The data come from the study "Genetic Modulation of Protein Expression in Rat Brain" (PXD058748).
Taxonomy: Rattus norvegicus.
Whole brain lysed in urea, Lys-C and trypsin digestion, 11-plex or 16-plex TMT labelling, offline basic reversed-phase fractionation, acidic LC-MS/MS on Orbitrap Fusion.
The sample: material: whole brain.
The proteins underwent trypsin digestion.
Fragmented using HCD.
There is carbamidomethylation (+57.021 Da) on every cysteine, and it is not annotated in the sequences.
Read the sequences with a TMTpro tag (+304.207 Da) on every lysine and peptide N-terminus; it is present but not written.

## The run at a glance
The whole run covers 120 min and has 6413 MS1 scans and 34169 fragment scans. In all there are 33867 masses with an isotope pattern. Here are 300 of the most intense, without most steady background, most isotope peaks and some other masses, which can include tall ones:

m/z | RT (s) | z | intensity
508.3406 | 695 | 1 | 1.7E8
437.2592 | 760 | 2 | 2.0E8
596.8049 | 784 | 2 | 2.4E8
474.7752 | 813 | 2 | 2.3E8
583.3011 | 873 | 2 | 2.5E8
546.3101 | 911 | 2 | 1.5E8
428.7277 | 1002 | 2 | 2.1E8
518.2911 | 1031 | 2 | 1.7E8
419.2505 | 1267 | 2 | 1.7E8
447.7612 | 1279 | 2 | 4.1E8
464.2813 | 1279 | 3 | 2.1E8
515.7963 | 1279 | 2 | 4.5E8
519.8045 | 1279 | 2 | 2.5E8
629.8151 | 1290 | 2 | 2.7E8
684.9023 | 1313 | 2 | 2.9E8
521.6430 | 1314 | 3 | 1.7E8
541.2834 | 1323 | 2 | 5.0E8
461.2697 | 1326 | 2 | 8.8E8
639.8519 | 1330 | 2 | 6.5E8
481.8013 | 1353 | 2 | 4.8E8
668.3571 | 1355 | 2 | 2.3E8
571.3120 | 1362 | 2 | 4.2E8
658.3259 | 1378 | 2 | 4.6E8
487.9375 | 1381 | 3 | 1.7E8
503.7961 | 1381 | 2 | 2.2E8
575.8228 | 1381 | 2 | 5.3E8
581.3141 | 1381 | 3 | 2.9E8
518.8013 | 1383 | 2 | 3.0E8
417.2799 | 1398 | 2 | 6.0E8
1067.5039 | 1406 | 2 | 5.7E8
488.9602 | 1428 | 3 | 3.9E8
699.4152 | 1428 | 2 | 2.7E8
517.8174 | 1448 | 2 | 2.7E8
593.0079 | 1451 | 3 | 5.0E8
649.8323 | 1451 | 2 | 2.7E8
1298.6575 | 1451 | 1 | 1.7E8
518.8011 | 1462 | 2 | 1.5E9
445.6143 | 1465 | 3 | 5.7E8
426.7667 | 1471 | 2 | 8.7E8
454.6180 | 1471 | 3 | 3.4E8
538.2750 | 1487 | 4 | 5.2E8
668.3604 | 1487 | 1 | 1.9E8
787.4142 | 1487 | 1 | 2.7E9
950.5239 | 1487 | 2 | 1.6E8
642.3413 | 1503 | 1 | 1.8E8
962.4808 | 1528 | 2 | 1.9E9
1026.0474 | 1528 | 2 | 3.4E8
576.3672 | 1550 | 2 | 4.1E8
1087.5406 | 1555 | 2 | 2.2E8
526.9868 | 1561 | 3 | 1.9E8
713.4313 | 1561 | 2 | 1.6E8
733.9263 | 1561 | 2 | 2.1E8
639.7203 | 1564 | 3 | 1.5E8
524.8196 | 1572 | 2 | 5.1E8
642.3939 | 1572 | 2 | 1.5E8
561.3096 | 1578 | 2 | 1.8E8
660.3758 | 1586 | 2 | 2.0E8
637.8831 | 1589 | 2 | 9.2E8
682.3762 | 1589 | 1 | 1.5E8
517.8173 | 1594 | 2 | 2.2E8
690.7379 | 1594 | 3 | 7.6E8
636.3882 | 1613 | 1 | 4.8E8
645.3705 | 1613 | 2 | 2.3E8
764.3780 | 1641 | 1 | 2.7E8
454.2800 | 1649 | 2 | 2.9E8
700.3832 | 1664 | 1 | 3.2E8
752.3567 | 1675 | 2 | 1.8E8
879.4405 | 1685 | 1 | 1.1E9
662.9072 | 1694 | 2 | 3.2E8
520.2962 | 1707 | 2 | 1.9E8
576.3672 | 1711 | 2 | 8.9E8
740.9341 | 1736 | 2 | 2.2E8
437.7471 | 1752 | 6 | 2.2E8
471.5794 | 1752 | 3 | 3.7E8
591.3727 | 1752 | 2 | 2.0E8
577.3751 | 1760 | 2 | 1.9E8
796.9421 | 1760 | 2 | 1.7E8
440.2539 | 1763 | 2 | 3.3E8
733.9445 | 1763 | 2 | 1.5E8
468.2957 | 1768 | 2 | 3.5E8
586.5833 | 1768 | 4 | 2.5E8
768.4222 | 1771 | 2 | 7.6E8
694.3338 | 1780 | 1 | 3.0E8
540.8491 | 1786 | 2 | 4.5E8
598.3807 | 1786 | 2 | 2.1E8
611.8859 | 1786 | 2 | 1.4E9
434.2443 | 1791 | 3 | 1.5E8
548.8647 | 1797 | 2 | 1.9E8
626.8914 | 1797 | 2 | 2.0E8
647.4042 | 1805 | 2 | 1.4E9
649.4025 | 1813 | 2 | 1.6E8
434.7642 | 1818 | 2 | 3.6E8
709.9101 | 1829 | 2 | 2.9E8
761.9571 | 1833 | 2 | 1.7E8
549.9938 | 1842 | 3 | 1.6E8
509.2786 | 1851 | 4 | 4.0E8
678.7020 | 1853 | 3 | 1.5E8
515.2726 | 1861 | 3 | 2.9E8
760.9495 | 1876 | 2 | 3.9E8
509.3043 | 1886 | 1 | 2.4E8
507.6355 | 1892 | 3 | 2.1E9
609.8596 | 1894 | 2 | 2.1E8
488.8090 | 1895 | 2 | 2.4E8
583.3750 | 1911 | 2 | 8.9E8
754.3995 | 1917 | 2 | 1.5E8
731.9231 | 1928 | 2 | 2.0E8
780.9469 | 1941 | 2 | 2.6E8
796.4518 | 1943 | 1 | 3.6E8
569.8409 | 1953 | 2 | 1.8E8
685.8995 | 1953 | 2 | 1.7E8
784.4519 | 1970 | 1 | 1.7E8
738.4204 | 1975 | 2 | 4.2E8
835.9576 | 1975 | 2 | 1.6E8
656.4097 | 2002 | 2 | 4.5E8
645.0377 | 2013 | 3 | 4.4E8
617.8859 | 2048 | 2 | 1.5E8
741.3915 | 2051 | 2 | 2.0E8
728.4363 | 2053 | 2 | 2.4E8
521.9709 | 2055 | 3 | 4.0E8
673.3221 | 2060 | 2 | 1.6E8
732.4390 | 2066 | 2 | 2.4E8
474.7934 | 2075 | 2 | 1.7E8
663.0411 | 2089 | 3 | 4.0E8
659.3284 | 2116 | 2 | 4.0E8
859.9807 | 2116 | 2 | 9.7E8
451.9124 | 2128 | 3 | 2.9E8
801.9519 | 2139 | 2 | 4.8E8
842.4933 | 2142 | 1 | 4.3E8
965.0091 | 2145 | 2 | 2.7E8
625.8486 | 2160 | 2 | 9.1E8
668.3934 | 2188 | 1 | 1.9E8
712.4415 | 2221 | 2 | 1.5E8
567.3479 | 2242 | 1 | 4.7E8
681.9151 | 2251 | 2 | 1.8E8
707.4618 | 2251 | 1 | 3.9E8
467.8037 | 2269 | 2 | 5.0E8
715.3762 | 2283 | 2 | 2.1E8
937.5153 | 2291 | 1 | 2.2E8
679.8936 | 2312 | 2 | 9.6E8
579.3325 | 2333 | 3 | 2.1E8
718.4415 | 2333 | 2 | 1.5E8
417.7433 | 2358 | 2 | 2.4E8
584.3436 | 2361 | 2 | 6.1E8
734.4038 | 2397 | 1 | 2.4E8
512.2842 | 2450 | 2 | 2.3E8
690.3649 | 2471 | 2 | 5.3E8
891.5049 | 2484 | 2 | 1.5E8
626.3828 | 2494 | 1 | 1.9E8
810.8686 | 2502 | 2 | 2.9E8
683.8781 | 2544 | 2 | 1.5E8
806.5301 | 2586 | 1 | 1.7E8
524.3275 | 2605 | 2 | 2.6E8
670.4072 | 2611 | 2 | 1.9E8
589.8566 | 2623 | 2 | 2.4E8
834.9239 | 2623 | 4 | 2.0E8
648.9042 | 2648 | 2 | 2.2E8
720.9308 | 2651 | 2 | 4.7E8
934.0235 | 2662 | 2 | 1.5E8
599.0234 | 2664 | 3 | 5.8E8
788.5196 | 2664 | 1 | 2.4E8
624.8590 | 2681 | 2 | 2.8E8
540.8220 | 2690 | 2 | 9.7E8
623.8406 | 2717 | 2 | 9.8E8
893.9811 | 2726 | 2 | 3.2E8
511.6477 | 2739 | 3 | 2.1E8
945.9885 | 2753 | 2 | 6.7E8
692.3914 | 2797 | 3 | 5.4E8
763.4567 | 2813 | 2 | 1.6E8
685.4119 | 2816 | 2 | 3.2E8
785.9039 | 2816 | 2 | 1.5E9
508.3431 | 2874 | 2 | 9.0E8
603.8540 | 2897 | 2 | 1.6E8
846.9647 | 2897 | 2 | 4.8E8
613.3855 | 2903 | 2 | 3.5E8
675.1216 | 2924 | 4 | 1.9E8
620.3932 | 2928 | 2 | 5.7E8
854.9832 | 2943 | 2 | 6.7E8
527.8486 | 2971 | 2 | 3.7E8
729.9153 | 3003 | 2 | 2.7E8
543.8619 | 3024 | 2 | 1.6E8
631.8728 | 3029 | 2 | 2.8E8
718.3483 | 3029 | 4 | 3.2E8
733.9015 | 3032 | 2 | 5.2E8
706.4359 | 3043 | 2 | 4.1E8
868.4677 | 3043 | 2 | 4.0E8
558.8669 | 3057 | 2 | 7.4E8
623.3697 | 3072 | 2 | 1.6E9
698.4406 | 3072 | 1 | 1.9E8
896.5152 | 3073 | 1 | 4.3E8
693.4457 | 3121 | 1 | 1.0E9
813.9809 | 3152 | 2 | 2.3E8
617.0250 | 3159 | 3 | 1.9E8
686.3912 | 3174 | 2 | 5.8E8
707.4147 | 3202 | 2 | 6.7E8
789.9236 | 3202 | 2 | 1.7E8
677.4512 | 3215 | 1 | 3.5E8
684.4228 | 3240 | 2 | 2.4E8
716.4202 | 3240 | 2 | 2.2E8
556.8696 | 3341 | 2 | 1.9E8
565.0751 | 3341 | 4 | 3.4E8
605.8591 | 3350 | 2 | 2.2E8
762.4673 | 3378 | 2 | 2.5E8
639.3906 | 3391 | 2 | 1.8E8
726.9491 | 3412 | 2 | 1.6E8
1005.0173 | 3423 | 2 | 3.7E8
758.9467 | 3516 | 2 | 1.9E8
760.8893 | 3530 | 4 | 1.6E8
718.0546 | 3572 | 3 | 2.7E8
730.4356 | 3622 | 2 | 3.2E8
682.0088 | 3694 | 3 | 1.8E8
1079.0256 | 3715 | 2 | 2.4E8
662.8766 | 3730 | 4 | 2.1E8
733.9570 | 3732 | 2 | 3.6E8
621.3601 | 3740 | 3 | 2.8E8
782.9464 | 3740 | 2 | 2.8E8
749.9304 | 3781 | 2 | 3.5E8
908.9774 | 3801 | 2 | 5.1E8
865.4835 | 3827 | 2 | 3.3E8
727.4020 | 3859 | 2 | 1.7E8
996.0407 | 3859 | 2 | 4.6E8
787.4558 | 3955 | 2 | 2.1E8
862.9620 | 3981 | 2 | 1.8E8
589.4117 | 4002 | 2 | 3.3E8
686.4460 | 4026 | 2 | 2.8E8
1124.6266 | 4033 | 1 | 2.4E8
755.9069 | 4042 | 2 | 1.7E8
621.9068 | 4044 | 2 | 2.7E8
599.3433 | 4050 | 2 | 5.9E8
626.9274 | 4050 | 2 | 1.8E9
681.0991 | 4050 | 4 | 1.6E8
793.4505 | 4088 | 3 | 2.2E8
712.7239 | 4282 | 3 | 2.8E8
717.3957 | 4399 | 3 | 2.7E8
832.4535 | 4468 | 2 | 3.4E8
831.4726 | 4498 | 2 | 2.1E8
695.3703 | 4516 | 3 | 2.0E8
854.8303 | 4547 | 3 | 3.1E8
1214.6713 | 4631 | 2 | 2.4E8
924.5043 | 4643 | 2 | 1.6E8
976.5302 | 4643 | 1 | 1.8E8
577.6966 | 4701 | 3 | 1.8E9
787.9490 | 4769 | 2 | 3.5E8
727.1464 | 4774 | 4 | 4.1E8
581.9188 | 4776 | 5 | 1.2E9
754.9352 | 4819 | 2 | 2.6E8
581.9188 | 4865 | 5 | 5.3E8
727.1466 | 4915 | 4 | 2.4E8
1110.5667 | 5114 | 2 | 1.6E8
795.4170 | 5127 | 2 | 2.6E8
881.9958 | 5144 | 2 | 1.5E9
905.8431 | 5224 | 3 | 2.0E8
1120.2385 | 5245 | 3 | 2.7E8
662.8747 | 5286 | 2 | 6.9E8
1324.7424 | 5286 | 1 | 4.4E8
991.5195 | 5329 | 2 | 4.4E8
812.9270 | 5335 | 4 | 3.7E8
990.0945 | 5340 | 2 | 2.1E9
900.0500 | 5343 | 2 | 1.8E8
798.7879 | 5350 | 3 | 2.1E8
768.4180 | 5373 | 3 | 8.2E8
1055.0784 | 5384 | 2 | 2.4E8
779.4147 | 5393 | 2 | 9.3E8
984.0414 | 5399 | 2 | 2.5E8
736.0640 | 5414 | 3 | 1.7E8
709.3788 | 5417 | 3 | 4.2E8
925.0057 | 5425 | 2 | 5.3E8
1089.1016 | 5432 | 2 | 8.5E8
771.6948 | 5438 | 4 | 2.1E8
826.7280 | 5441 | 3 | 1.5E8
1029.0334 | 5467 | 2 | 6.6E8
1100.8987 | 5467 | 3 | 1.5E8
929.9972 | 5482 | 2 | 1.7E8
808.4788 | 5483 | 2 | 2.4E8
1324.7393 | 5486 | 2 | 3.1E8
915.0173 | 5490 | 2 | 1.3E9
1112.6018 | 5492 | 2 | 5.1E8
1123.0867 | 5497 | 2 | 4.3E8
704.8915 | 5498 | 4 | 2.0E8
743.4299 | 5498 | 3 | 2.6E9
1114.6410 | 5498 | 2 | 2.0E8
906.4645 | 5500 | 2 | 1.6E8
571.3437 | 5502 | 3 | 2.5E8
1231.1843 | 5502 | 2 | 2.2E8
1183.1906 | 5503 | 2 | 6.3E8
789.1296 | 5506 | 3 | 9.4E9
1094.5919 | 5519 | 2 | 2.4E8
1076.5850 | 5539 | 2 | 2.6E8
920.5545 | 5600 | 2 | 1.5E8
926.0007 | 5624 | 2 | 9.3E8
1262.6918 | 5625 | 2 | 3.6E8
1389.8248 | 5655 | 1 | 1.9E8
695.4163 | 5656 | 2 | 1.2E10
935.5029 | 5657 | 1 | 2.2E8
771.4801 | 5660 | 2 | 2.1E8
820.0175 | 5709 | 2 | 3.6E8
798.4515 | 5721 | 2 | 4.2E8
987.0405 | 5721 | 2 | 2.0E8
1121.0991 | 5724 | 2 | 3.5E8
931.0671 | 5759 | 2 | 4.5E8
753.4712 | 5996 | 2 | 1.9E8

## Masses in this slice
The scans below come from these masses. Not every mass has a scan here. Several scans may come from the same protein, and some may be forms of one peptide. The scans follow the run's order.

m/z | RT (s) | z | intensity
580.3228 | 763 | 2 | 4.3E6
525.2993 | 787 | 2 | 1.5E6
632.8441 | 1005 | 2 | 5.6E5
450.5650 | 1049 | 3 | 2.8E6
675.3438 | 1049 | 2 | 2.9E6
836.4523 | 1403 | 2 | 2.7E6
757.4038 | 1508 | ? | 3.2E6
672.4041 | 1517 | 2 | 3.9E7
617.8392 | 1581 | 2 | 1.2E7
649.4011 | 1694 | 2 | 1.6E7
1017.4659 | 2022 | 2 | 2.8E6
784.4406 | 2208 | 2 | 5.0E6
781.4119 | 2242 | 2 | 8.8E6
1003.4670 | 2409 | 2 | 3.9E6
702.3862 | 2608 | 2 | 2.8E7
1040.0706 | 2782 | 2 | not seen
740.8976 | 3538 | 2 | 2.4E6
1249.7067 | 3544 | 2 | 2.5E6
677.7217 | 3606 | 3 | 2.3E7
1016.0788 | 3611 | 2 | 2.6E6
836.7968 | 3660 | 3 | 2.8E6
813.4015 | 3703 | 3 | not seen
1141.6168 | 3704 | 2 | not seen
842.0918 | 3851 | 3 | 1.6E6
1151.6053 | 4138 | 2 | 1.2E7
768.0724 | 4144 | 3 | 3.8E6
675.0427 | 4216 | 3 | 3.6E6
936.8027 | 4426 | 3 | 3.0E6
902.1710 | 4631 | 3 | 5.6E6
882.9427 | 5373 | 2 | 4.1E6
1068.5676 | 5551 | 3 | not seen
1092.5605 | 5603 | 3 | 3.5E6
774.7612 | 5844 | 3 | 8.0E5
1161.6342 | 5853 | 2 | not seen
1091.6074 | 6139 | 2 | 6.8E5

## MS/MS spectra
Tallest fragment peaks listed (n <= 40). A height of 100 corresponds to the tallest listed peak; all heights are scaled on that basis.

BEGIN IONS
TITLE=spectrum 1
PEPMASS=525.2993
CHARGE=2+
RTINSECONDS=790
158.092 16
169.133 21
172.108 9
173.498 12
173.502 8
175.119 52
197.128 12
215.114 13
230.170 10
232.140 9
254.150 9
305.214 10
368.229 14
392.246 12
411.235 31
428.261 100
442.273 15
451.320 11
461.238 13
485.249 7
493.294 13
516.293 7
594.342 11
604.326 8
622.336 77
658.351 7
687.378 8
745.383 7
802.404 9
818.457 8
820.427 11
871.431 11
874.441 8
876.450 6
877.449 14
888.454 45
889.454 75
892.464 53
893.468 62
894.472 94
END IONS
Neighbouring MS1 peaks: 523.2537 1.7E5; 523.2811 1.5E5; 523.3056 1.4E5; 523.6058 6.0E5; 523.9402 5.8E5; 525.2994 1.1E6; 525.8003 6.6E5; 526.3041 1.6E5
First choice: STEPVGR
Estimated probability: 99%
Fragment annotation: 158.092 = y1-17 | 175.119 = y1 | 215.114 = y2-17 | 232.140 = y2 | 254.150 = int. PVG | 305.214 = intact tag | 392.246 = b1 | 411.235 = y4-17 | 428.261 = y4 | 493.294 = b2 | 516.293 = parent-18^2 | 594.342 = a3 | 604.326 = b3-18 | 622.336 = b3 | 658.351 = y6 | 818.457 = b5

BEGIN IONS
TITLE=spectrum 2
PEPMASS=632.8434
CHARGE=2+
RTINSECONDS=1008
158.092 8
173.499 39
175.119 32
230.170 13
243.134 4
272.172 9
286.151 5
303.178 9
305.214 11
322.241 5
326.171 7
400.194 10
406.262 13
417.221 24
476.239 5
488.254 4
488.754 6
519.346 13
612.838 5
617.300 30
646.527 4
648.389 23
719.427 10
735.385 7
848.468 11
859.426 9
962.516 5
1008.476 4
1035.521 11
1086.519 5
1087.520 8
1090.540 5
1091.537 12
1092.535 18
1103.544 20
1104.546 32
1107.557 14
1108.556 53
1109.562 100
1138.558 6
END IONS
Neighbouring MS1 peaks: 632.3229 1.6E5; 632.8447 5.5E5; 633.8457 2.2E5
First choice: TLEAENQR
Estimated probability: 99%
Fragment annotation: 158.092 = y1-17 | 175.119 = y1 | 286.151 = y2-17 | 303.178 = y2 | 305.214 = intact tag | 400.194 = y3-17 | 406.262 = b1 | 417.221 = y3 | 519.346 = b2 | 617.300 = y5 | 648.389 = b3 | 719.427 = b4 | 848.468 = b5 | 859.426 = y7 | 962.516 = b6

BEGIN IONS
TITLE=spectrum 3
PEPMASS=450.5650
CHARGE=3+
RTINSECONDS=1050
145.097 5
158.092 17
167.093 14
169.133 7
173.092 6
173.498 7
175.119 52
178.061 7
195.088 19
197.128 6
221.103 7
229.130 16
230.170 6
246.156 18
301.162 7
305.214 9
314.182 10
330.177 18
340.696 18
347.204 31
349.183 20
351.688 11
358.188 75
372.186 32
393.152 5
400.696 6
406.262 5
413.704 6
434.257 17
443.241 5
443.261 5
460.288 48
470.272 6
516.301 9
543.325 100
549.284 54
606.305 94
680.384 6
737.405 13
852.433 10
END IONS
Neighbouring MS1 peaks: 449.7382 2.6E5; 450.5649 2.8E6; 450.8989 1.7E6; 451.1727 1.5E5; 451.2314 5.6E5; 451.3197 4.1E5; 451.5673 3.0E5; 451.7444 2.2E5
First choice: EDGHM(+15.99)ITAR
Estimated probability: 99%
Fragment annotation: 145.097 = int. TA-28 | 158.092 = y1-17 | 167.093 = int. GH-28 | 173.092 = int. TA | 175.119 = y1 | 195.088 = int. GH | 229.130 = y2-17 | 246.156 = y2 | 305.214 = intact tag | 330.177 = y3-17 | 347.204 = y3 | 372.186 = b4^2 | 406.262 = a1 | 434.257 = b1 | 443.261 = y4-17 | 460.288 = y4 | 543.325 = y5-64 | 549.284 = b2 | 606.305 = b3 | 680.384 = y6-64 | 737.405 = y7-64 | 852.433 = y8-64

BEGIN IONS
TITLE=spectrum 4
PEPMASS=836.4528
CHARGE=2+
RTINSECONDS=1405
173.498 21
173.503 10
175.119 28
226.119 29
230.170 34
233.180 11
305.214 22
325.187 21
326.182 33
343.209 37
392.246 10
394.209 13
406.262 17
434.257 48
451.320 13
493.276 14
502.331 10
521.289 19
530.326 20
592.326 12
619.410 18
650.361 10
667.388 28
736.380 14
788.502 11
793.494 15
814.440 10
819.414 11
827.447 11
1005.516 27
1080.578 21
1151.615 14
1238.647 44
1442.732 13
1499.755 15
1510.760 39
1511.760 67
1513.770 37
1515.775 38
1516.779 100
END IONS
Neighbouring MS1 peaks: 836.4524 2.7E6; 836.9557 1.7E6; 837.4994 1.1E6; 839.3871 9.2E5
First choice: ESAGSTPAPQVPAR
Estimated probability: 99%
Fragment annotation: 175.119 = y1 | 305.214 = intact tag | 325.187 = int. PQV | 326.182 = y3-17 | 343.209 = y3 | 394.209 = int. PAPQ | 406.262 = a1 | 434.257 = b1 | 493.276 = int. PAPQV | 521.289 = b2 | 592.326 = b3 | 650.361 = y6-17 | 667.388 = y6 | 736.380 = b5 | 819.414 = b6-18 | 827.447 = parent-18^2 | 1005.516 = b8 | 1080.578 = y11 | 1151.615 = y12 | 1238.647 = y13

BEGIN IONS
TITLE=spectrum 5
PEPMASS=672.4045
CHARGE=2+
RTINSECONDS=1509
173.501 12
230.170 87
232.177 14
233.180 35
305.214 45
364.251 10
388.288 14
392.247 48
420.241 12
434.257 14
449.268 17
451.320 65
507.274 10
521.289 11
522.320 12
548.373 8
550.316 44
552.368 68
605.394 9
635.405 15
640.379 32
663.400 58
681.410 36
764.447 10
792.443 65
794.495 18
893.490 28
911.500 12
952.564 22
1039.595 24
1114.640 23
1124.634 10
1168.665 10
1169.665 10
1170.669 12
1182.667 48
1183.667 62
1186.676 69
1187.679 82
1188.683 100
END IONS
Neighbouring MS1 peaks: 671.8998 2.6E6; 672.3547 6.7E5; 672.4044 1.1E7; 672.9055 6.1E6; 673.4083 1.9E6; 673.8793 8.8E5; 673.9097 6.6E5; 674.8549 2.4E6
First choice: EVSATTK
Estimated probability: 40%
Alternative assignments: ELASSTK, probability 20%
Fragment annotation (top candidate): 305.214 = intact tag | 434.257 = b1 | 451.320 = y1 | 552.368 = y2 | 635.405 = y3-18 | 663.400 = parent-18^2 | 764.447 = a5 | 792.443 = b5 | 893.490 = b6

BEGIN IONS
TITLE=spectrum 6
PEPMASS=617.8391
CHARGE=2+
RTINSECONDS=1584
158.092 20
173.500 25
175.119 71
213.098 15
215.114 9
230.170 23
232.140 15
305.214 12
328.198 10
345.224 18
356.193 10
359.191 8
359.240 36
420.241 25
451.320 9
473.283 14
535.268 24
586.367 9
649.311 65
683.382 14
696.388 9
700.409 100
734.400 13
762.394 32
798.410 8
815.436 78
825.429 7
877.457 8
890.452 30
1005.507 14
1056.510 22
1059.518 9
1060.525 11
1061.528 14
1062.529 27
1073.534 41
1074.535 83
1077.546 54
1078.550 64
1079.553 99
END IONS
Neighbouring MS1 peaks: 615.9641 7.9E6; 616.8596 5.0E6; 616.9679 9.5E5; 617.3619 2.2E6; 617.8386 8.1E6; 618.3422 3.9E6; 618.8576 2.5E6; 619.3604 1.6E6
First choice: DDNIQIGR
Estimated probability: 99%
Fragment annotation: 158.092 = y1-17 | 175.119 = y1 | 215.114 = y2-17 | 232.140 = y2 | 305.214 = intact tag | 328.198 = y3-17 | 345.224 = y3 | 356.193 = int. NIQ | 420.241 = b1 | 473.283 = y4 | 535.268 = b2 | 586.367 = y5 | 649.311 = b3 | 683.382 = y6-17 | 700.409 = y6 | 734.400 = a4 | 762.394 = b4 | 798.410 = y7-17 | 815.436 = y7 | 890.452 = b5

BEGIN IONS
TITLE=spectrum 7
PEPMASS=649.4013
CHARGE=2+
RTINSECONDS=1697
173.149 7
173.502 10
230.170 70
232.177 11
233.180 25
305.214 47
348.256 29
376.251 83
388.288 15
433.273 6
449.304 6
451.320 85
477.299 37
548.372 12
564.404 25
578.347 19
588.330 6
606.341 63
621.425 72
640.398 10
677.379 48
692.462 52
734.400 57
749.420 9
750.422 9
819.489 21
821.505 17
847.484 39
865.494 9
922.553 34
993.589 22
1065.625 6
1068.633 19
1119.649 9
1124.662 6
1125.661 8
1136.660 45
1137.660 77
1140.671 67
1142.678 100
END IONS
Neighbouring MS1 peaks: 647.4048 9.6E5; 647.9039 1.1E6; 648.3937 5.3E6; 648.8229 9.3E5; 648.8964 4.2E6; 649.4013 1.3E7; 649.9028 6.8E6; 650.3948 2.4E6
First choice: ATEAGLK
Estimated probability: 99%
Fragment annotation: 305.214 = intact tag | 348.256 = a1 | 376.251 = b1 | 449.304 = a2 | 451.320 = y1 | 477.299 = b2 | 564.404 = y2 | 578.347 = a3 | 588.330 = b3-18 | 606.341 = b3 | 621.425 = y3 | 640.398 = parent-18^2 | 677.379 = b4 | 692.462 = y4 | 734.400 = b5 | 819.489 = a6 | 821.505 = y5 | 847.484 = b6 | 922.553 = y6

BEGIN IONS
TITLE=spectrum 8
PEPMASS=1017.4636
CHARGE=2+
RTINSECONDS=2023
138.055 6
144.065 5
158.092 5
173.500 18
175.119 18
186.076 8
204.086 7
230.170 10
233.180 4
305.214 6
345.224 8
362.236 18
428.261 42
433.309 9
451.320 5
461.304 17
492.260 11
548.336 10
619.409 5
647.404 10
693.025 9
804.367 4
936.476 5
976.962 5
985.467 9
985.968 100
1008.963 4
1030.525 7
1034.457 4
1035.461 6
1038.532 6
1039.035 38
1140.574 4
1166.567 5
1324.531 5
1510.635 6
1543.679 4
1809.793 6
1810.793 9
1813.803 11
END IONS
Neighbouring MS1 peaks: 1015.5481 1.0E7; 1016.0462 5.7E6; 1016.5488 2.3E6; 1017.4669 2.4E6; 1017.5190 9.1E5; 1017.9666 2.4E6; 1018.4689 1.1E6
First choice: GVSVCETECTDM(+15.99)GLR
Estimated probability: 99%
Fragment annotation: 158.092 = y1-17 | 175.119 = y1 | 305.214 = intact tag | 345.224 = y3 | 362.236 = b1 | 428.261 = y4-64 | 433.309 = a2 | 461.304 = b2 | 492.260 = y4 | 548.336 = b3 | 619.409 = a4 | 647.404 = b4 | 804.367 = y7-64 | 936.476 = b6 | 985.467 = parent-64^2 | 1034.457 = y9-64 | 1166.567 = b8

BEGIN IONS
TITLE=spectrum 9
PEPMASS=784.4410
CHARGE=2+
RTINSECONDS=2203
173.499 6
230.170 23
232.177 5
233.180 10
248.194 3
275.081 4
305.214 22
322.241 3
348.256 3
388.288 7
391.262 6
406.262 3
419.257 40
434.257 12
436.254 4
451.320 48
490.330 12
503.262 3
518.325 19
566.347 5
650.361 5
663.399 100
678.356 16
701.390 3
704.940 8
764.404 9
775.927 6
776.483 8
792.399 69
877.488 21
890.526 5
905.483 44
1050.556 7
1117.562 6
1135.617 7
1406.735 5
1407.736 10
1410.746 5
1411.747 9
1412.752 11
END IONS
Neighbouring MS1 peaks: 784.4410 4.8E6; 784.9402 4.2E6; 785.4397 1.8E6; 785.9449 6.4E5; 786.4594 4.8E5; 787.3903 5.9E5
First choice: NVCNIPDK
Estimated probability: 99%
Fragment annotation: 275.081 = int. CN | 305.214 = intact tag | 391.262 = a1 | 419.257 = b1 | 451.320 = y1 | 490.330 = a2 | 518.325 = b2 | 566.347 = y2 | 650.361 = a3 | 663.399 = y3 | 678.356 = b3 | 764.404 = a4 | 775.927 = parent-17^2 | 776.483 = y4 | 792.399 = b4 | 877.488 = a5 | 890.526 = y5 | 905.483 = b5 | 1050.556 = y6 | 1117.562 = b7

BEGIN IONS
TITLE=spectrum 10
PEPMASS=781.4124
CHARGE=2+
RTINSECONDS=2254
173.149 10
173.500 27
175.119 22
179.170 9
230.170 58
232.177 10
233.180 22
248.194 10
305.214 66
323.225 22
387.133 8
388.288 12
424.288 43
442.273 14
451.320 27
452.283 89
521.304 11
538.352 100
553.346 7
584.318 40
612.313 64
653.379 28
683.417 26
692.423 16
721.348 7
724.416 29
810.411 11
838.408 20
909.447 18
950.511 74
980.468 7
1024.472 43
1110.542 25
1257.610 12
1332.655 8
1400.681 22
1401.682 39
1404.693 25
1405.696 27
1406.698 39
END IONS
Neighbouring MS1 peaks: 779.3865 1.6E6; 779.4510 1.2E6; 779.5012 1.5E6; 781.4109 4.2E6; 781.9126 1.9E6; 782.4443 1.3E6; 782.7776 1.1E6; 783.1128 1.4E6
First choice: FCPEADSK
Estimated probability: 99%
Fragment annotation: 305.214 = intact tag | 387.133 = int. CPE | 424.288 = a1 | 451.320 = y1 | 452.283 = b1 | 538.352 = y2 | 584.318 = a2 | 612.313 = b2 | 653.379 = y3 | 724.416 = y4 | 810.411 = a4 | 838.408 = b4 | 909.447 = b5 | 950.511 = y6 | 1024.472 = b6 | 1110.542 = y7

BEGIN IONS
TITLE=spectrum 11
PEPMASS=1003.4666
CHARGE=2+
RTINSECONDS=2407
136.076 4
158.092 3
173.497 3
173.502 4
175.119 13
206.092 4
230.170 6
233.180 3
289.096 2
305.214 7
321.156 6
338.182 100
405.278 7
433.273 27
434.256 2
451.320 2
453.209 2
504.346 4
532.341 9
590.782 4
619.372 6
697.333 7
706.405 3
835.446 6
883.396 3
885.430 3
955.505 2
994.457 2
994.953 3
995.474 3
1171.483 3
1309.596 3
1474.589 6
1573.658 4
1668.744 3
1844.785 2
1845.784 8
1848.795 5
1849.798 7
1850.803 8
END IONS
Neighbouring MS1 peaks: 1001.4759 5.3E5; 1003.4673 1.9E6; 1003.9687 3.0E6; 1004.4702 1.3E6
First choice: QVSSECQGEMLDYR
Estimated probability: 99%
Fragment annotation: 136.076 = imm Y | 158.092 = y1-17 | 175.119 = y1 | 289.096 = int. CQ | 305.214 = intact tag | 321.156 = y2-17 | 338.182 = y2 | 405.278 = a1 | 433.273 = b1 | 453.209 = y3 | 504.346 = a2 | 532.341 = b2 | 619.372 = b3 | 697.333 = y5 | 706.405 = b4 | 835.446 = b5 | 883.396 = y7 | 994.457 = parent-18^2 | 994.953 = parent-17^2 | 995.474 = b6 | 1171.483 = y9 | 1309.596 = b9 | 1474.589 = y12 | 1573.658 = y13 | 1668.744 = b12

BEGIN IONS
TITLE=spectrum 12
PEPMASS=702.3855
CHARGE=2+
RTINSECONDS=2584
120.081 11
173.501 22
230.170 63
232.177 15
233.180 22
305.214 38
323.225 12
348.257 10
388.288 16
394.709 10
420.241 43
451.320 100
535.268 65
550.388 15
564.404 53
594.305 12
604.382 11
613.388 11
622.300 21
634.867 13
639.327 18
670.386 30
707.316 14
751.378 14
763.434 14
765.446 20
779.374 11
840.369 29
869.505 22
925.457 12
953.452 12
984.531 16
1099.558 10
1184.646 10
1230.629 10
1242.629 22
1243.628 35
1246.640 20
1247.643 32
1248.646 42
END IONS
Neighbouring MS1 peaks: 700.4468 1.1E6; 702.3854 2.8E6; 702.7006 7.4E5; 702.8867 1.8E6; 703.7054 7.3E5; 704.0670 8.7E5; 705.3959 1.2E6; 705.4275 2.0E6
First choice: DSDMSIK
Estimated probability: 20%
Alternative assignments: DDSMSIK, probability 20%
Fragment annotation (top candidate): 305.214 = intact tag | 420.241 = b1 | 451.320 = y1 | 564.404 = y2 | 594.305 = a3 | 622.300 = b3 | 765.446 = y4-17 | 840.369 = b5 | 925.457 = a6 | 953.452 = b6 | 984.531 = y6

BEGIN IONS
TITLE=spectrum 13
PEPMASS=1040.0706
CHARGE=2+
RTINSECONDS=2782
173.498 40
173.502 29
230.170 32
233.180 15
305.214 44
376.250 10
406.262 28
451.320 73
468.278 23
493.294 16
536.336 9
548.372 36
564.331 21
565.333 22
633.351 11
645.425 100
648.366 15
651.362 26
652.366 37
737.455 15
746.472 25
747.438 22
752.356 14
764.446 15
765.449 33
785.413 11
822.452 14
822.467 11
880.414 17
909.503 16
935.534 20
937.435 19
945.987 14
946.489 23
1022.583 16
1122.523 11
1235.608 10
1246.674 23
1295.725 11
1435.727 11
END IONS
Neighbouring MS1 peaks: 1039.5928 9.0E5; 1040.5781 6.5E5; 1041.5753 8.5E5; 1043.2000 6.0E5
First choice: GTCEQGPSIVTPPK
Estimated probability: 95%
Fragment annotation: 305.214 = intact tag | 451.320 = y1 | 548.372 = y2 | 645.425 = y3 | 746.472 = y4 | 752.356 = b4 | 880.414 = b5 | 937.435 = b6

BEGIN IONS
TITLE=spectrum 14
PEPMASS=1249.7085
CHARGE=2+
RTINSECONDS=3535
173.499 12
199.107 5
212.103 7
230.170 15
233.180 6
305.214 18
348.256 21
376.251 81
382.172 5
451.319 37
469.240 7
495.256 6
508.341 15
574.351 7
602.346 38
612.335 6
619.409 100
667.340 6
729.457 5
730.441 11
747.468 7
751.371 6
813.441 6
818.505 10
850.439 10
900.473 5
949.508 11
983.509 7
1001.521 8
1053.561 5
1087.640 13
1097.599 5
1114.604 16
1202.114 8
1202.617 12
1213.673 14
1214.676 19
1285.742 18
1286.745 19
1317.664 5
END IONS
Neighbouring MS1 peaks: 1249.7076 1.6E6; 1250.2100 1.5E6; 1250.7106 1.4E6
First choice: APEPNSTLVPTPTAAQPAK
Estimated probability: 99%
Fragment annotation: 199.107 = int. PT | 212.103 = int. PN | 305.214 = intact tag | 348.256 = a1 | 376.251 = b1 | 451.319 = y1 | 469.240 = int. PTAAQ | 574.351 = a3 | 602.346 = b3 | 612.335 = int. PNSTLV | 619.409 = y3 | 729.457 = y4-18 | 730.441 = y4-17 | 747.468 = y4 | 813.441 = b5 | 818.505 = y5 | 900.473 = b6 | 983.509 = b7-18 | 1001.521 = b7 | 1087.640 = y8 | 1114.604 = b8 | 1213.673 = b9 | 1214.676 = b9 isotope | 1285.742 = y10 | 1286.745 = y10 isotope

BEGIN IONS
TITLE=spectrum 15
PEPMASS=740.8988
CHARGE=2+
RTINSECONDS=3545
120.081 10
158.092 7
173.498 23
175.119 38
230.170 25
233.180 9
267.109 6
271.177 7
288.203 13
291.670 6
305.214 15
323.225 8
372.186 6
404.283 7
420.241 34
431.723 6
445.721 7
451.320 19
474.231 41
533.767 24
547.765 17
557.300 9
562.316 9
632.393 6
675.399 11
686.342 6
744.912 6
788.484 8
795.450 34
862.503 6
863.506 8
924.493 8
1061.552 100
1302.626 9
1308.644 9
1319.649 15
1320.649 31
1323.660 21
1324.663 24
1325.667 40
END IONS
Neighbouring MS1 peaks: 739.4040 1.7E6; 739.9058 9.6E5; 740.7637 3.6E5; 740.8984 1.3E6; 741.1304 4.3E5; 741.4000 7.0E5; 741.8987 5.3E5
First choice: DHEGFGFVLR
Estimated probability: 99%
Fragment annotation: 120.081 = imm F | 158.092 = y1-17 | 175.119 = y1 | 267.109 = int. HE | 271.177 = y2-17 | 288.203 = y2 | 305.214 = intact tag | 420.241 = b1 | 445.721 = b5^2 | 474.231 = b6^2 | 547.765 = b7^2 | 557.300 = b2 | 686.342 = b3 | 795.450 = y7 | 924.493 = y8 | 1061.552 = y9

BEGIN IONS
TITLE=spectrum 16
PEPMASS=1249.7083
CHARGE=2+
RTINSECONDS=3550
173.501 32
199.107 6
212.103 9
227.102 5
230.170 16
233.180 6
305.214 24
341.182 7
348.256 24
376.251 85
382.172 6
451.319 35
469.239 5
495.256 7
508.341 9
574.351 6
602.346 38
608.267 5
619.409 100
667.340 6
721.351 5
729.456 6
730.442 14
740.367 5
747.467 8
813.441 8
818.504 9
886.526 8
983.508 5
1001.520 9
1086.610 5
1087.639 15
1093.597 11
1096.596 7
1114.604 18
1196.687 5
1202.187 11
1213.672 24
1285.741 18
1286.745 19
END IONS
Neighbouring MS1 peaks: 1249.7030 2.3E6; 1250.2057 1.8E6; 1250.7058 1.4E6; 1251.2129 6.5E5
Same precursor as scan 14 and at about the same time. Shared peaks include that scan's b8, b9, y1, y3, y4, y5, y8 and y10.
First choice: APEPNSTLVPTPTAAQPAK
Estimated probability: 99%
Fragment annotation: 199.107 = int. PT | 212.103 = int. PN | 227.102 = int. PE | 305.214 = intact tag | 341.182 = int. PTAA | 348.256 = a1 | 376.251 = b1 | 451.319 = y1 | 469.239 = int. PTAAQ | 574.351 = a3 | 602.346 = b3 | 619.409 = y3 | 729.456 = y4-18 | 730.442 = y4-17 | 747.467 = y4 | 813.441 = b5 | 818.504 = y5 | 983.508 = b7-18 | 1001.520 = b7 | 1086.610 = a8 | 1087.639 = y8 | 1096.596 = b8-18 | 1114.604 = b8 | 1213.672 = b9 | 1285.741 = y10 | 1286.745 = y10 isotope

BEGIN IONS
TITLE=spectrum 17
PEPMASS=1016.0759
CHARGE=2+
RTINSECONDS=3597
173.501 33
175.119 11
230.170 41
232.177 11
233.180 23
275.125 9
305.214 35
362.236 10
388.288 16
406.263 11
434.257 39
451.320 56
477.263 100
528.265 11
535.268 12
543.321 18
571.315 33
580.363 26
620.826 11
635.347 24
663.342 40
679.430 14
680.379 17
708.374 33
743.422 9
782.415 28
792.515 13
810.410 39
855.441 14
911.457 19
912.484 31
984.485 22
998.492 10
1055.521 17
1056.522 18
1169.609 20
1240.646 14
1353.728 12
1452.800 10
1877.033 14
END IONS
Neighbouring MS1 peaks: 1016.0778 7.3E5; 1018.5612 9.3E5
First choice: EHHFEAIALVEK
Estimated probability: 99%
Fragment annotation: 305.214 = intact tag | 406.263 = a1 | 434.257 = b1 | 451.320 = y1 | 528.265 = b6^2 | 543.321 = a2 | 571.315 = b2 | 580.363 = y2 | 679.430 = y3 | 680.379 = a3 | 708.374 = b3 | 792.515 = y4 | 855.441 = b4 | 984.485 = b5 | 1055.521 = b6 | 1056.522 = b6 isotope

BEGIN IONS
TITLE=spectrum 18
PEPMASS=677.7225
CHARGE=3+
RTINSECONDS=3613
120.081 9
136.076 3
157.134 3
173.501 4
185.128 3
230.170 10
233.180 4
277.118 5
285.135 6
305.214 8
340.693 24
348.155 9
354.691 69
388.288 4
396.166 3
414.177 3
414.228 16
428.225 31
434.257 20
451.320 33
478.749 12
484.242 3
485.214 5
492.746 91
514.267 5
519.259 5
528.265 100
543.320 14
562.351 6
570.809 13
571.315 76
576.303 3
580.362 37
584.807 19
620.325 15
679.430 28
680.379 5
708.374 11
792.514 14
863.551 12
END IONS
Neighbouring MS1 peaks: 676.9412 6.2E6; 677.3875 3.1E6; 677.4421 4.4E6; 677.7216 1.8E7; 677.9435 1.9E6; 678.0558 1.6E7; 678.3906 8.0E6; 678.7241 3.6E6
The same neutral mass as scan 17, in a different charge state and at about the same time. The peaks in common include that scan's b1, b2, b3, b6^2, y1, y2, y3 and y4.
First choice: EHHFEAIALVEK
Estimated probability: 99%
Fragment annotation: 120.081 = imm F | 157.134 = int. AI-28 | 185.128 = int. AI | 277.118 = int. FE | 285.135 = int. HF | 305.214 = intact tag | 348.155 = int. FEA | 354.691 = b3^2 | 396.166 = int. HFE-18 | 414.177 = int. HFE | 428.225 = b4^2 | 434.257 = b1 | 451.320 = y1 | 485.214 = int. HFEA | 492.746 = b5^2 | 519.259 = b6-18^2 | 528.265 = b6^2 | 543.320 = a2 | 562.351 = y2-18 | 571.315 = b2 | 580.362 = y2 | 584.807 = b7^2 | 620.325 = b8^2 | 679.430 = y3 | 680.379 = a3 | 708.374 = b3 | 792.514 = y4 | 863.551 = y5

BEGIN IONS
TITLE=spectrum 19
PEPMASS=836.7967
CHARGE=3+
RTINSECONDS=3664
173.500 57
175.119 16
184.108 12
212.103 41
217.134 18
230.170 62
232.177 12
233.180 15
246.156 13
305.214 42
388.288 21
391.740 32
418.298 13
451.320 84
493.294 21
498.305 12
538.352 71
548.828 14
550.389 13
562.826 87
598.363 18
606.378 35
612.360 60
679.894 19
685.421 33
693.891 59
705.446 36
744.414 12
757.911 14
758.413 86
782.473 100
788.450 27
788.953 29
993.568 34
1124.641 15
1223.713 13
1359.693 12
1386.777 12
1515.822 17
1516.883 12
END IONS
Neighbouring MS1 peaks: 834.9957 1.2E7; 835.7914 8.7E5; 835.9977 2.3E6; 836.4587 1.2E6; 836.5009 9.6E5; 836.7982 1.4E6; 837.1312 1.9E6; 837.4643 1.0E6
First choice: KEEEVYEPNPFSK
Estimated probability: 99%
Fragment annotation: 184.108 = int. PN-28 | 212.103 = int. PN | 305.214 = intact tag | 391.740 = y4^2 | 451.320 = y1 | 498.305 = b3^2 | 538.352 = y2 | 562.826 = b4^2 | 612.360 = b5^2 | 685.421 = y3 | 693.891 = b6^2 | 758.413 = b7^2 | 782.473 = y4 | 993.568 = y6 | 1124.641 = b4 | 1223.713 = b5 | 1386.777 = b6 | 1515.822 = b7

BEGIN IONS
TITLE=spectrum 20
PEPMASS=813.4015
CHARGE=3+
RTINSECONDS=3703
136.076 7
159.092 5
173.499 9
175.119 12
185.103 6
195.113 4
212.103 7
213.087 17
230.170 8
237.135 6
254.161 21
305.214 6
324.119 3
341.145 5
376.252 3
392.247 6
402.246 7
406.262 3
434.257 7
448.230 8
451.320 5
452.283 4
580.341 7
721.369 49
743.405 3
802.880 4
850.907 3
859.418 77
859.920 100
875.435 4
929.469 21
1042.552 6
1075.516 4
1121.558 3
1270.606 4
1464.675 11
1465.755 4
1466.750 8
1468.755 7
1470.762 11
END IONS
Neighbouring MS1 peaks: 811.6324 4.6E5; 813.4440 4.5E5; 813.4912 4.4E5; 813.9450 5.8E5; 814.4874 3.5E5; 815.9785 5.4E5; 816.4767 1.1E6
First choice: EATDPRPYEAENAIESWR
Estimated probability: 90%
Fragment annotation: 136.076 = imm Y | 159.092 = imm W | 175.119 = y1 | 305.214 = intact tag | 406.262 = a1 | 434.257 = b1 | 448.230 = y3 | 721.369 = b4 | 850.907 = y14-17^2 | 859.418 = y14^2 | 859.920 = y14^2 isotope | 875.435 = y7 | 1075.516 = y9 | 1464.675 = y12

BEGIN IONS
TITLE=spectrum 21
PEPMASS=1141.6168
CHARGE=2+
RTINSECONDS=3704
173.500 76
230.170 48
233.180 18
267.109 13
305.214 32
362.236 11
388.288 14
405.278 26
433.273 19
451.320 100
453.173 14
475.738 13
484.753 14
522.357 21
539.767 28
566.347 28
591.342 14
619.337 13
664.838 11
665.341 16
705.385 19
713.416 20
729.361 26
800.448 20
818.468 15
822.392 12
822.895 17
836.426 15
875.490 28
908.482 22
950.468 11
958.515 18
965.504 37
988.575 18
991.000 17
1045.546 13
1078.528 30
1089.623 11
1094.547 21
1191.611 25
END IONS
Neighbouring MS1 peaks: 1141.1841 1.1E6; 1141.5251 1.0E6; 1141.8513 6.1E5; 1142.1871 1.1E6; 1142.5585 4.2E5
First choice: GAGTGGLGLTVEGPCEAK
Estimated probability: 99%
Fragment annotation: 305.214 = intact tag | 362.236 = b1 | 405.278 = a2 | 433.273 = b2 | 451.320 = y1 | 522.357 = y2 | 591.342 = b4 | 705.385 = b6 | 818.468 = b7 | 875.490 = b8 | 908.482 = y5 | 965.504 = y6 | 988.575 = b9 | 1089.623 = b10 | 1094.547 = y7

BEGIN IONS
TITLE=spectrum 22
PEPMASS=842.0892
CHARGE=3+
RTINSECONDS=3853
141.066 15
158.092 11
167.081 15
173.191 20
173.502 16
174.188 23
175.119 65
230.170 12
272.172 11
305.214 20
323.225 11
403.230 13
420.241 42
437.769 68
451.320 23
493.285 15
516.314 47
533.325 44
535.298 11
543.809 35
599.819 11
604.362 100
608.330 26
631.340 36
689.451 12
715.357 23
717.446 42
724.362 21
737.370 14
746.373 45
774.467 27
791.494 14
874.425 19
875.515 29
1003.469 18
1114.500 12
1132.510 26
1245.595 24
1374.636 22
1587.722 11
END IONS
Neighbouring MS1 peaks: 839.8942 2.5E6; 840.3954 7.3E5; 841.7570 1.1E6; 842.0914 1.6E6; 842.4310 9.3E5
First choice: DIALGM(+15.99)QTEIEEQDDILDR
Estimated probability: 90%
Fragment annotation: 158.092 = y1-17 | 175.119 = y1 | 305.214 = intact tag | 403.230 = y3 | 420.241 = b1 | 516.314 = y4 | 533.325 = b2 | 604.362 = b3 | 631.340 = y5 | 689.451 = a4 | 717.446 = b4 | 746.373 = y6 | 774.467 = b5 | 874.425 = y7 | 1003.469 = y8 | 1114.500 = y9-18 | 1132.510 = y9 | 1245.595 = y10 | 1374.636 = y11

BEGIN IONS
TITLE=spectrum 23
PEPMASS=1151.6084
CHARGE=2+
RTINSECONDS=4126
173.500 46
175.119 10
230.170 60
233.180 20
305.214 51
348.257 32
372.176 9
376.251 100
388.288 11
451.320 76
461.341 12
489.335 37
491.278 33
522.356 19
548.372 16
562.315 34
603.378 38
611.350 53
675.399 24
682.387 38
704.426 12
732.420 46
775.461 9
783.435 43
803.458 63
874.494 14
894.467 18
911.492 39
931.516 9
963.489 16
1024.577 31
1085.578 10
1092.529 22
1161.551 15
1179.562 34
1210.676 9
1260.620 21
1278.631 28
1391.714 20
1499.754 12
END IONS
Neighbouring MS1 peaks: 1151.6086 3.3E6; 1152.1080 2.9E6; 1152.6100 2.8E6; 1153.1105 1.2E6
First choice: ALNEACESVIQTACK
Estimated probability: 99%
Fragment annotation: 305.214 = intact tag | 348.257 = a1 | 376.251 = b1 | 451.320 = y1 | 461.341 = a2 | 489.335 = b2 | 603.378 = b3 | 611.350 = y2 | 682.387 = y3 | 704.426 = a4 | 732.420 = b4 | 775.461 = a5 | 783.435 = y4 | 803.458 = b5 | 894.467 = y5-17 | 911.492 = y5 | 963.489 = b6 | 1024.577 = y6 | 1092.529 = b7 | 1161.551 = b8-18 | 1179.562 = b8 | 1210.676 = y8 | 1260.620 = b9-18 | 1278.631 = b9 | 1391.714 = b10 | 1499.754 = y10

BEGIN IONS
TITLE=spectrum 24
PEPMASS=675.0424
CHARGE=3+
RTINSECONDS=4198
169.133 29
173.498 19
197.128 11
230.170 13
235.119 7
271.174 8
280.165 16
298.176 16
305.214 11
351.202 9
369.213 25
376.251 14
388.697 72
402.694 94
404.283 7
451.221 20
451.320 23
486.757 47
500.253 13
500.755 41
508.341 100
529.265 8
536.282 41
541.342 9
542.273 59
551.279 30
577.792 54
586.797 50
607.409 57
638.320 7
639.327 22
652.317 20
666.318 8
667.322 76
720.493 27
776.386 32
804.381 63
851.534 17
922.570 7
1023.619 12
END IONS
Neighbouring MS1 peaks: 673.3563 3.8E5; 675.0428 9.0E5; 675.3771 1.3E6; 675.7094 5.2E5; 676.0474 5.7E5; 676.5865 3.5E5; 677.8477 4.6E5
First choice: ACMHPVTAMLVGK
Estimated probability: 99%
Fragment annotation: 169.133 = int. PV-28 | 197.128 = int. PV | 235.119 = int. HP | 280.165 = int. PVT-18 | 298.176 = int. PVT | 305.214 = intact tag | 369.213 = int. PVTA | 376.251 = b1 | 402.694 = b4^2 | 451.221 = b5^2 | 451.320 = y1 | 500.253 = int. PVTAM | 500.755 = b6^2 | 508.341 = y2 | 536.282 = b2 | 542.273 = b7-18^2 | 551.279 = b7^2 | 577.792 = b8-18^2 | 586.797 = b8^2 | 607.409 = y3 | 639.327 = a3 | 652.317 = b9^2 | 667.322 = b3 | 720.493 = y4 | 776.386 = a4 | 804.381 = b4 | 851.534 = y5 | 922.570 = y6 | 1023.619 = y7

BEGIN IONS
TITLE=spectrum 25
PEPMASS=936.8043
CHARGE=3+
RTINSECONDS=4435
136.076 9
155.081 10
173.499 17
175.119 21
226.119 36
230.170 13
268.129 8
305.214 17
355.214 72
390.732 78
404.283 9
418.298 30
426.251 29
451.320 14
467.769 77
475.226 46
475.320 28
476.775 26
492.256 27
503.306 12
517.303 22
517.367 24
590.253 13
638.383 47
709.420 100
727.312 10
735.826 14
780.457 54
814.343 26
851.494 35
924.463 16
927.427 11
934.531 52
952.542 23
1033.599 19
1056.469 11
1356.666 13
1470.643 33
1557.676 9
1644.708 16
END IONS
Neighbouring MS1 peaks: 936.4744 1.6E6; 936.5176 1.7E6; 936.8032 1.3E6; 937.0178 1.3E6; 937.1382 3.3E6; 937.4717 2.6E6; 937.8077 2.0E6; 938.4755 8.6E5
First choice: GLYAAATVISSPSTEELSHDQGDR
Estimated probability: 98%
Fragment annotation: 136.076 = imm Y | 175.119 = y1 | 305.214 = intact tag | 475.226 = y4 | 475.320 = b2 | 590.253 = y5 | 638.383 = b3 | 709.420 = b4 | 727.312 = y6 | 735.826 = y13^2 | 780.457 = b5 | 814.343 = y7 | 851.494 = b6 | 927.427 = y8 | 934.531 = b7-18 | 952.542 = b7 | 1033.599 = b8-18 | 1056.469 = y9 | 1470.643 = y13 | 1557.676 = y14 | 1644.708 = y15

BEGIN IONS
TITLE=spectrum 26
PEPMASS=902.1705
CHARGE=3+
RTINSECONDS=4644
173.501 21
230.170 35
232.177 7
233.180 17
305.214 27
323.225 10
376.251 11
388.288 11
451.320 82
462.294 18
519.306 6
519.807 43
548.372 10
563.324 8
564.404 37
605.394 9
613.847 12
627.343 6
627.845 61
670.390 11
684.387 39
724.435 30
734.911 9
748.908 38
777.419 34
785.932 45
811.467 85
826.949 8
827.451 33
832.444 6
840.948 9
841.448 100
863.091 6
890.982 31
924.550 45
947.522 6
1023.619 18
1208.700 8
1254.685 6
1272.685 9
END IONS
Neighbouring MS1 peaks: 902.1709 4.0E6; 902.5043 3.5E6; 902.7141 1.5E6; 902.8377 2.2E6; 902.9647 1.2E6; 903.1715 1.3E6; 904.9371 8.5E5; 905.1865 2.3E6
First choice: AKDDSELEGQVISCLK
Estimated probability: 99%
Fragment annotation: 305.214 = intact tag | 376.251 = b1 | 451.320 = y1 | 462.294 = b3^2 | 519.807 = b4^2 | 563.324 = b5^2 | 564.404 = y2 | 627.845 = b6^2 | 684.387 = b7^2 | 724.435 = y3 | 748.908 = b8^2 | 777.419 = b9^2 | 811.467 = y4 | 832.444 = b10-18^2 | 841.448 = b10^2 | 890.982 = b11^2 | 924.550 = y5 | 947.522 = b12^2 | 1023.619 = y6 | 1208.700 = y8 | 1254.685 = b6

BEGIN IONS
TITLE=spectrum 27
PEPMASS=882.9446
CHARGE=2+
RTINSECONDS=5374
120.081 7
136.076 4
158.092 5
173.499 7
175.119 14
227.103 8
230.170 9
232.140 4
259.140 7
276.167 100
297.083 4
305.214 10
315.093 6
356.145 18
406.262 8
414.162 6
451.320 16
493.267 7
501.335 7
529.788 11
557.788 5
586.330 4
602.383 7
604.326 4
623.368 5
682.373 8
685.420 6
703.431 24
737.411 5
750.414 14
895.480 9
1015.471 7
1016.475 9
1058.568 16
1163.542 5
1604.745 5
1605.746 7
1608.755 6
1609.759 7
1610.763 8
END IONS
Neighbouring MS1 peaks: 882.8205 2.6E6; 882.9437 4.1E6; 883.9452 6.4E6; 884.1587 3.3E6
First choice: TFEMSDFIVDTR
Estimated probability: 90%
Fragment annotation: 120.081 = imm F | 158.092 = y1-17 | 175.119 = y1 | 259.140 = y2-17 | 276.167 = y2 | 305.214 = intact tag | 406.262 = b1 | 682.373 = b3 | 750.414 = y6 | 1015.471 = b6

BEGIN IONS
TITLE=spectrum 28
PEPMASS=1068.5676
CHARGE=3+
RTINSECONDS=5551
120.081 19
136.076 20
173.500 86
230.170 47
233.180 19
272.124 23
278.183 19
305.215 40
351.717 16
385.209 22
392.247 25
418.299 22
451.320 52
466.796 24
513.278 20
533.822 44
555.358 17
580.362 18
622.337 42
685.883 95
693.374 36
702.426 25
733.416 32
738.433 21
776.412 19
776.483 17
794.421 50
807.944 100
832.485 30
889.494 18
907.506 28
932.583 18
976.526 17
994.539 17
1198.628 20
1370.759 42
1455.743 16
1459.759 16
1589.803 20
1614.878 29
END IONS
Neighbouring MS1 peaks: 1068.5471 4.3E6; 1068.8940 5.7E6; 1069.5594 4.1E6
First choice: STEATLSFGYLDPFPPEDRPEVK
Estimated probability: 98%
Fragment annotation: 120.081 = imm F | 136.076 = imm Y | 305.215 = intact tag | 392.247 = b1 | 451.320 = y1 | 466.796 = y5^2 | 622.337 = b3 | 685.883 = y9^2 | 693.374 = b4 | 776.412 = b5-18 | 776.483 = y4 | 794.421 = b5 | 807.944 = y11^2 | 889.494 = b6-18 | 907.506 = b6 | 932.583 = y5 | 976.526 = b7-18 | 994.539 = b7 | 1198.628 = b9 | 1370.759 = y9 | 1589.803 = b12 | 1614.878 = y11

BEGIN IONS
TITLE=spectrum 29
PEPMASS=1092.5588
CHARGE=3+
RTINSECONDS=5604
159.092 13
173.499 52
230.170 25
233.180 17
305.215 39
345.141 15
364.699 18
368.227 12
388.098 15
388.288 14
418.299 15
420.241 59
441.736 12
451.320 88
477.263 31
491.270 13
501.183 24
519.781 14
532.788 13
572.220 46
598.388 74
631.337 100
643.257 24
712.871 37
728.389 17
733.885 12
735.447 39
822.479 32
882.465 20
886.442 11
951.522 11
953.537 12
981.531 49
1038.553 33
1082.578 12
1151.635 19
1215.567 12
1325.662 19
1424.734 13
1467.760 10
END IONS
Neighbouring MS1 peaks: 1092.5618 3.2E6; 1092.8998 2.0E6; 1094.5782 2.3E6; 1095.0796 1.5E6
First choice: DGPGPPGVTENVGQSLWEISESHFK
Estimated probability: 90%
Fragment annotation: 159.092 = imm W | 305.215 = intact tag | 345.141 = int. TEN | 368.227 = y3^2 | 420.241 = b1 | 451.320 = y1 | 477.263 = b2 | 519.781 = y6^2 | 598.388 = y2 | 631.337 = b4 | 728.389 = b5 | 733.885 = y9^2 | 735.447 = y3 | 822.479 = y4 | 882.465 = b7 | 951.522 = y5 | 953.537 = a8 | 981.531 = b8 | 1038.553 = y6 | 1082.578 = b9 | 1151.635 = y7 | 1325.662 = b11 | 1424.734 = b12

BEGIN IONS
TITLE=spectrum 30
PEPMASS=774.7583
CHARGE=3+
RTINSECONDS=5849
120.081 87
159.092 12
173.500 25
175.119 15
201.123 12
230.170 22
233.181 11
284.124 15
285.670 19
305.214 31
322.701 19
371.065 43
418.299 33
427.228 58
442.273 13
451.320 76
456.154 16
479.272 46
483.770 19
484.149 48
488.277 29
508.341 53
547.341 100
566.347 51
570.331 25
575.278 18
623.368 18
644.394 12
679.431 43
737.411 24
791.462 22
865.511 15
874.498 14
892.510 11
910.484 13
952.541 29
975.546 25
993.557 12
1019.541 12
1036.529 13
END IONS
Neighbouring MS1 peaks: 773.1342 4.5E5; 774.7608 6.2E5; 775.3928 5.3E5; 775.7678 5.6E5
First choice: IEPFTTFFLNANDGK
Estimated probability: 99%
Fragment annotation: 120.081 = imm F | 305.214 = intact tag | 418.299 = b1 | 451.320 = y1 | 508.341 = y2 | 547.341 = b2 | 623.368 = y3 | 644.394 = b3 | 737.411 = y4 | 791.462 = b4 | 874.498 = b5-18 | 892.510 = b5 | 975.546 = b6-18 | 993.557 = b6

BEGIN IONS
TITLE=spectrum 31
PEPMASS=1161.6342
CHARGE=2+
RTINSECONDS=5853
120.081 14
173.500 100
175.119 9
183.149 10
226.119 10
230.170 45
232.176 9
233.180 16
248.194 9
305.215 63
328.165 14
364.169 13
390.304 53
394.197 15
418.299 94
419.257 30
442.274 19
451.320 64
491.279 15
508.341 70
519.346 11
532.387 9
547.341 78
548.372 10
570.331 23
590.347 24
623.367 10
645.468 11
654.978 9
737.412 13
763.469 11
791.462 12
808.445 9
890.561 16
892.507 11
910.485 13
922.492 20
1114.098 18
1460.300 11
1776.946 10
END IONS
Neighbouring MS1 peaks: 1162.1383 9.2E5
The same neutral mass as scan 30, at another charge and at about the same time. Recurring here: scan 30's b1, b2, b4, b5, y1, y2, y3 and y4.
First choice: IEPFTTFFLNANDGK
Estimated probability: 99%
Fragment annotation: 120.081 = imm F | 305.215 = intact tag | 390.304 = a1 | 418.299 = b1 | 451.320 = y1 | 508.341 = y2 | 519.346 = a2 | 547.341 = b2 | 623.367 = y3 | 737.412 = y4 | 763.469 = a4 | 791.462 = b4 | 808.445 = y5 | 892.507 = b5 | 922.492 = y6

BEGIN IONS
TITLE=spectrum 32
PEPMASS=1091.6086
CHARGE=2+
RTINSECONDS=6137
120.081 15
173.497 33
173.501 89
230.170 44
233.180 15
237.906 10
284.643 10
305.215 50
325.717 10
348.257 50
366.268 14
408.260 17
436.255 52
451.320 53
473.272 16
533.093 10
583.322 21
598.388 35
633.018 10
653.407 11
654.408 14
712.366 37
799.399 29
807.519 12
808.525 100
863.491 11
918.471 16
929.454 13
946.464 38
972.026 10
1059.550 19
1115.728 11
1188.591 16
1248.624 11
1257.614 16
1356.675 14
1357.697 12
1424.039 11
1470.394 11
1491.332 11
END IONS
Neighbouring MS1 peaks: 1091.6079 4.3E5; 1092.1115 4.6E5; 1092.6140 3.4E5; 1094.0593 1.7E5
First choice: MFESFIESVPLFK
Estimated probability: 99%
Fragment annotation: 120.081 = imm F | 305.215 = intact tag | 408.260 = a1 | 436.255 = b1 | 451.320 = y1 | 583.322 = b2 | 598.388 = y2 | 712.366 = b3 | 799.399 = b4 | 808.525 = y4 | 918.471 = a5 | 946.464 = b5 | 1059.550 = b6 | 1188.591 = b7 | 1257.614 = b8-18 | 1356.675 = b9-18

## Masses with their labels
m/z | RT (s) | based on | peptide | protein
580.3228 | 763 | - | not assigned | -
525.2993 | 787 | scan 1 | STEPVGR | Xk
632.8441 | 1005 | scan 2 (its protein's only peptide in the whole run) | TLEAENQR | Crocc2 (rests on one peptide)
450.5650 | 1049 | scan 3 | EDGHM(+15.99)ITAR | Mtarc2
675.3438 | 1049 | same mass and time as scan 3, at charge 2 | EDGHM(+15.99)ITAR | Mtarc2
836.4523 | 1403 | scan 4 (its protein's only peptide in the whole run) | ESAGSTPAPQVPAR | Nyap1 (rests on one peptide)
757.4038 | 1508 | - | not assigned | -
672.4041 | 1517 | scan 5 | EVSATTK (only a guess) | -
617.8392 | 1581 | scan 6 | DDNIQIGR | Mdga2
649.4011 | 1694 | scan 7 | ATEAGLK | Rapgef2
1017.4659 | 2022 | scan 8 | GVSVCETECTDM(+15.99)GLR | Mtarc2
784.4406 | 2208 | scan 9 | NVCNIPDK | Mdga2
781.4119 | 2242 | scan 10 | FCPEADSK | Glg1
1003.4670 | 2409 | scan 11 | QVSSECQGEMLDYR | Glg1
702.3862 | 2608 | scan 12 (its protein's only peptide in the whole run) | DSDMSIK (only a guess) | Spata7, if the peptide is right (rests on one peptide)
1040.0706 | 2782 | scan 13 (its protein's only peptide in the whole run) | GTCEQGPSIVTPPK | Igfbp7 (rests on one peptide)
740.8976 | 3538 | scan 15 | DHEGFGFVLR | Shank3
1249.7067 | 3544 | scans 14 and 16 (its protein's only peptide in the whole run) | APEPNSTLVPTPTAAQPAK | Sec24b (rests on one peptide)
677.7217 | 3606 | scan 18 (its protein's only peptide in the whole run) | EHHFEAIALVEK | Akr7a2 (rests on one peptide)
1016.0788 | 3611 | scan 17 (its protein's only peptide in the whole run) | EHHFEAIALVEK | Akr7a2 (rests on one peptide)
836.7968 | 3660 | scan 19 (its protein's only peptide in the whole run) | KEEEVYEPNPFSK | Mlip (rests on one peptide)
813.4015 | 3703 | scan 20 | EATDPRPYEAENAIESWR | Capza2
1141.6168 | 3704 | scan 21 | GAGTGGLGLTVEGPCEAK | Flnb
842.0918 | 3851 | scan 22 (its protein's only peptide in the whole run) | DIALGM(+15.99)QTEIEEQDDILDR | Snap29 (rests on one peptide)
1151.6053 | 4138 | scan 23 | ALNEACESVIQTACK | Glg1
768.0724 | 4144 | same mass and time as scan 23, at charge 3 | ALNEACESVIQTACK | Glg1
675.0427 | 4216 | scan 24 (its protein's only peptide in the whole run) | ACMHPVTAMLVGK | Lta4h (rests on one peptide)
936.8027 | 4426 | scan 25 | GLYAAATVISSPSTEELSHDQGDR | Rapgef2
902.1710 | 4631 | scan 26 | AKDDSELEGQVISCLK | Glg1
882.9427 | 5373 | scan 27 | TFEMSDFIVDTR | Flnb
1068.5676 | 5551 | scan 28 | STEATLSFGYLDPFPPEDRPEVK | Cntn1
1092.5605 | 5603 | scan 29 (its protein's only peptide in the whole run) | DGPGPPGVTENVGQSLWEISESHFK | Panx1 (rests on one peptide)
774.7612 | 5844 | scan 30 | IEPFTTFFLNANDGK | Nbea
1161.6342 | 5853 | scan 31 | IEPFTTFFLNANDGK | Nbea
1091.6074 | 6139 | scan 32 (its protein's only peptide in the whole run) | MFESFIESVPLFK | Prkar2a (rests on one peptide)

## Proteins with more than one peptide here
- Scans 3 and 8: 2 peptides of Mitochondrial amidoxime reducing component 2 (Mtarc2, O88994). These scans cover residues 70-84 and 98-106 of its 338 residues.
- Scans 6 and 9: 2 peptides of MAM domain-containing glycosylphosphatidylinositol anchor protein 2 (Mdga2, P60756). These scans cover residues 222-229 and 346-353 of its 949 residues.
- Scans 7 and 25: 2 peptides of Rap guanine nucleotide exchange factor 2 (Rapgef2, F1M386). These scans cover residues 422-428 and 1212-1235 of its 1496 residues.
- Scans 10, 11, 23 and 26: 4 peptides of Golgi apparatus protein 1 (Glg1, Q62638). These scans cover residues 406-419, 494-508, 883-890 and 949-964 of its 1171 residues.
- Scans 21 and 27: 2 peptides of Filamin B (Flnb, A0A0G2JXT8). These scans cover residues 1067-1084 and 2017-2028 of its 2602 residues.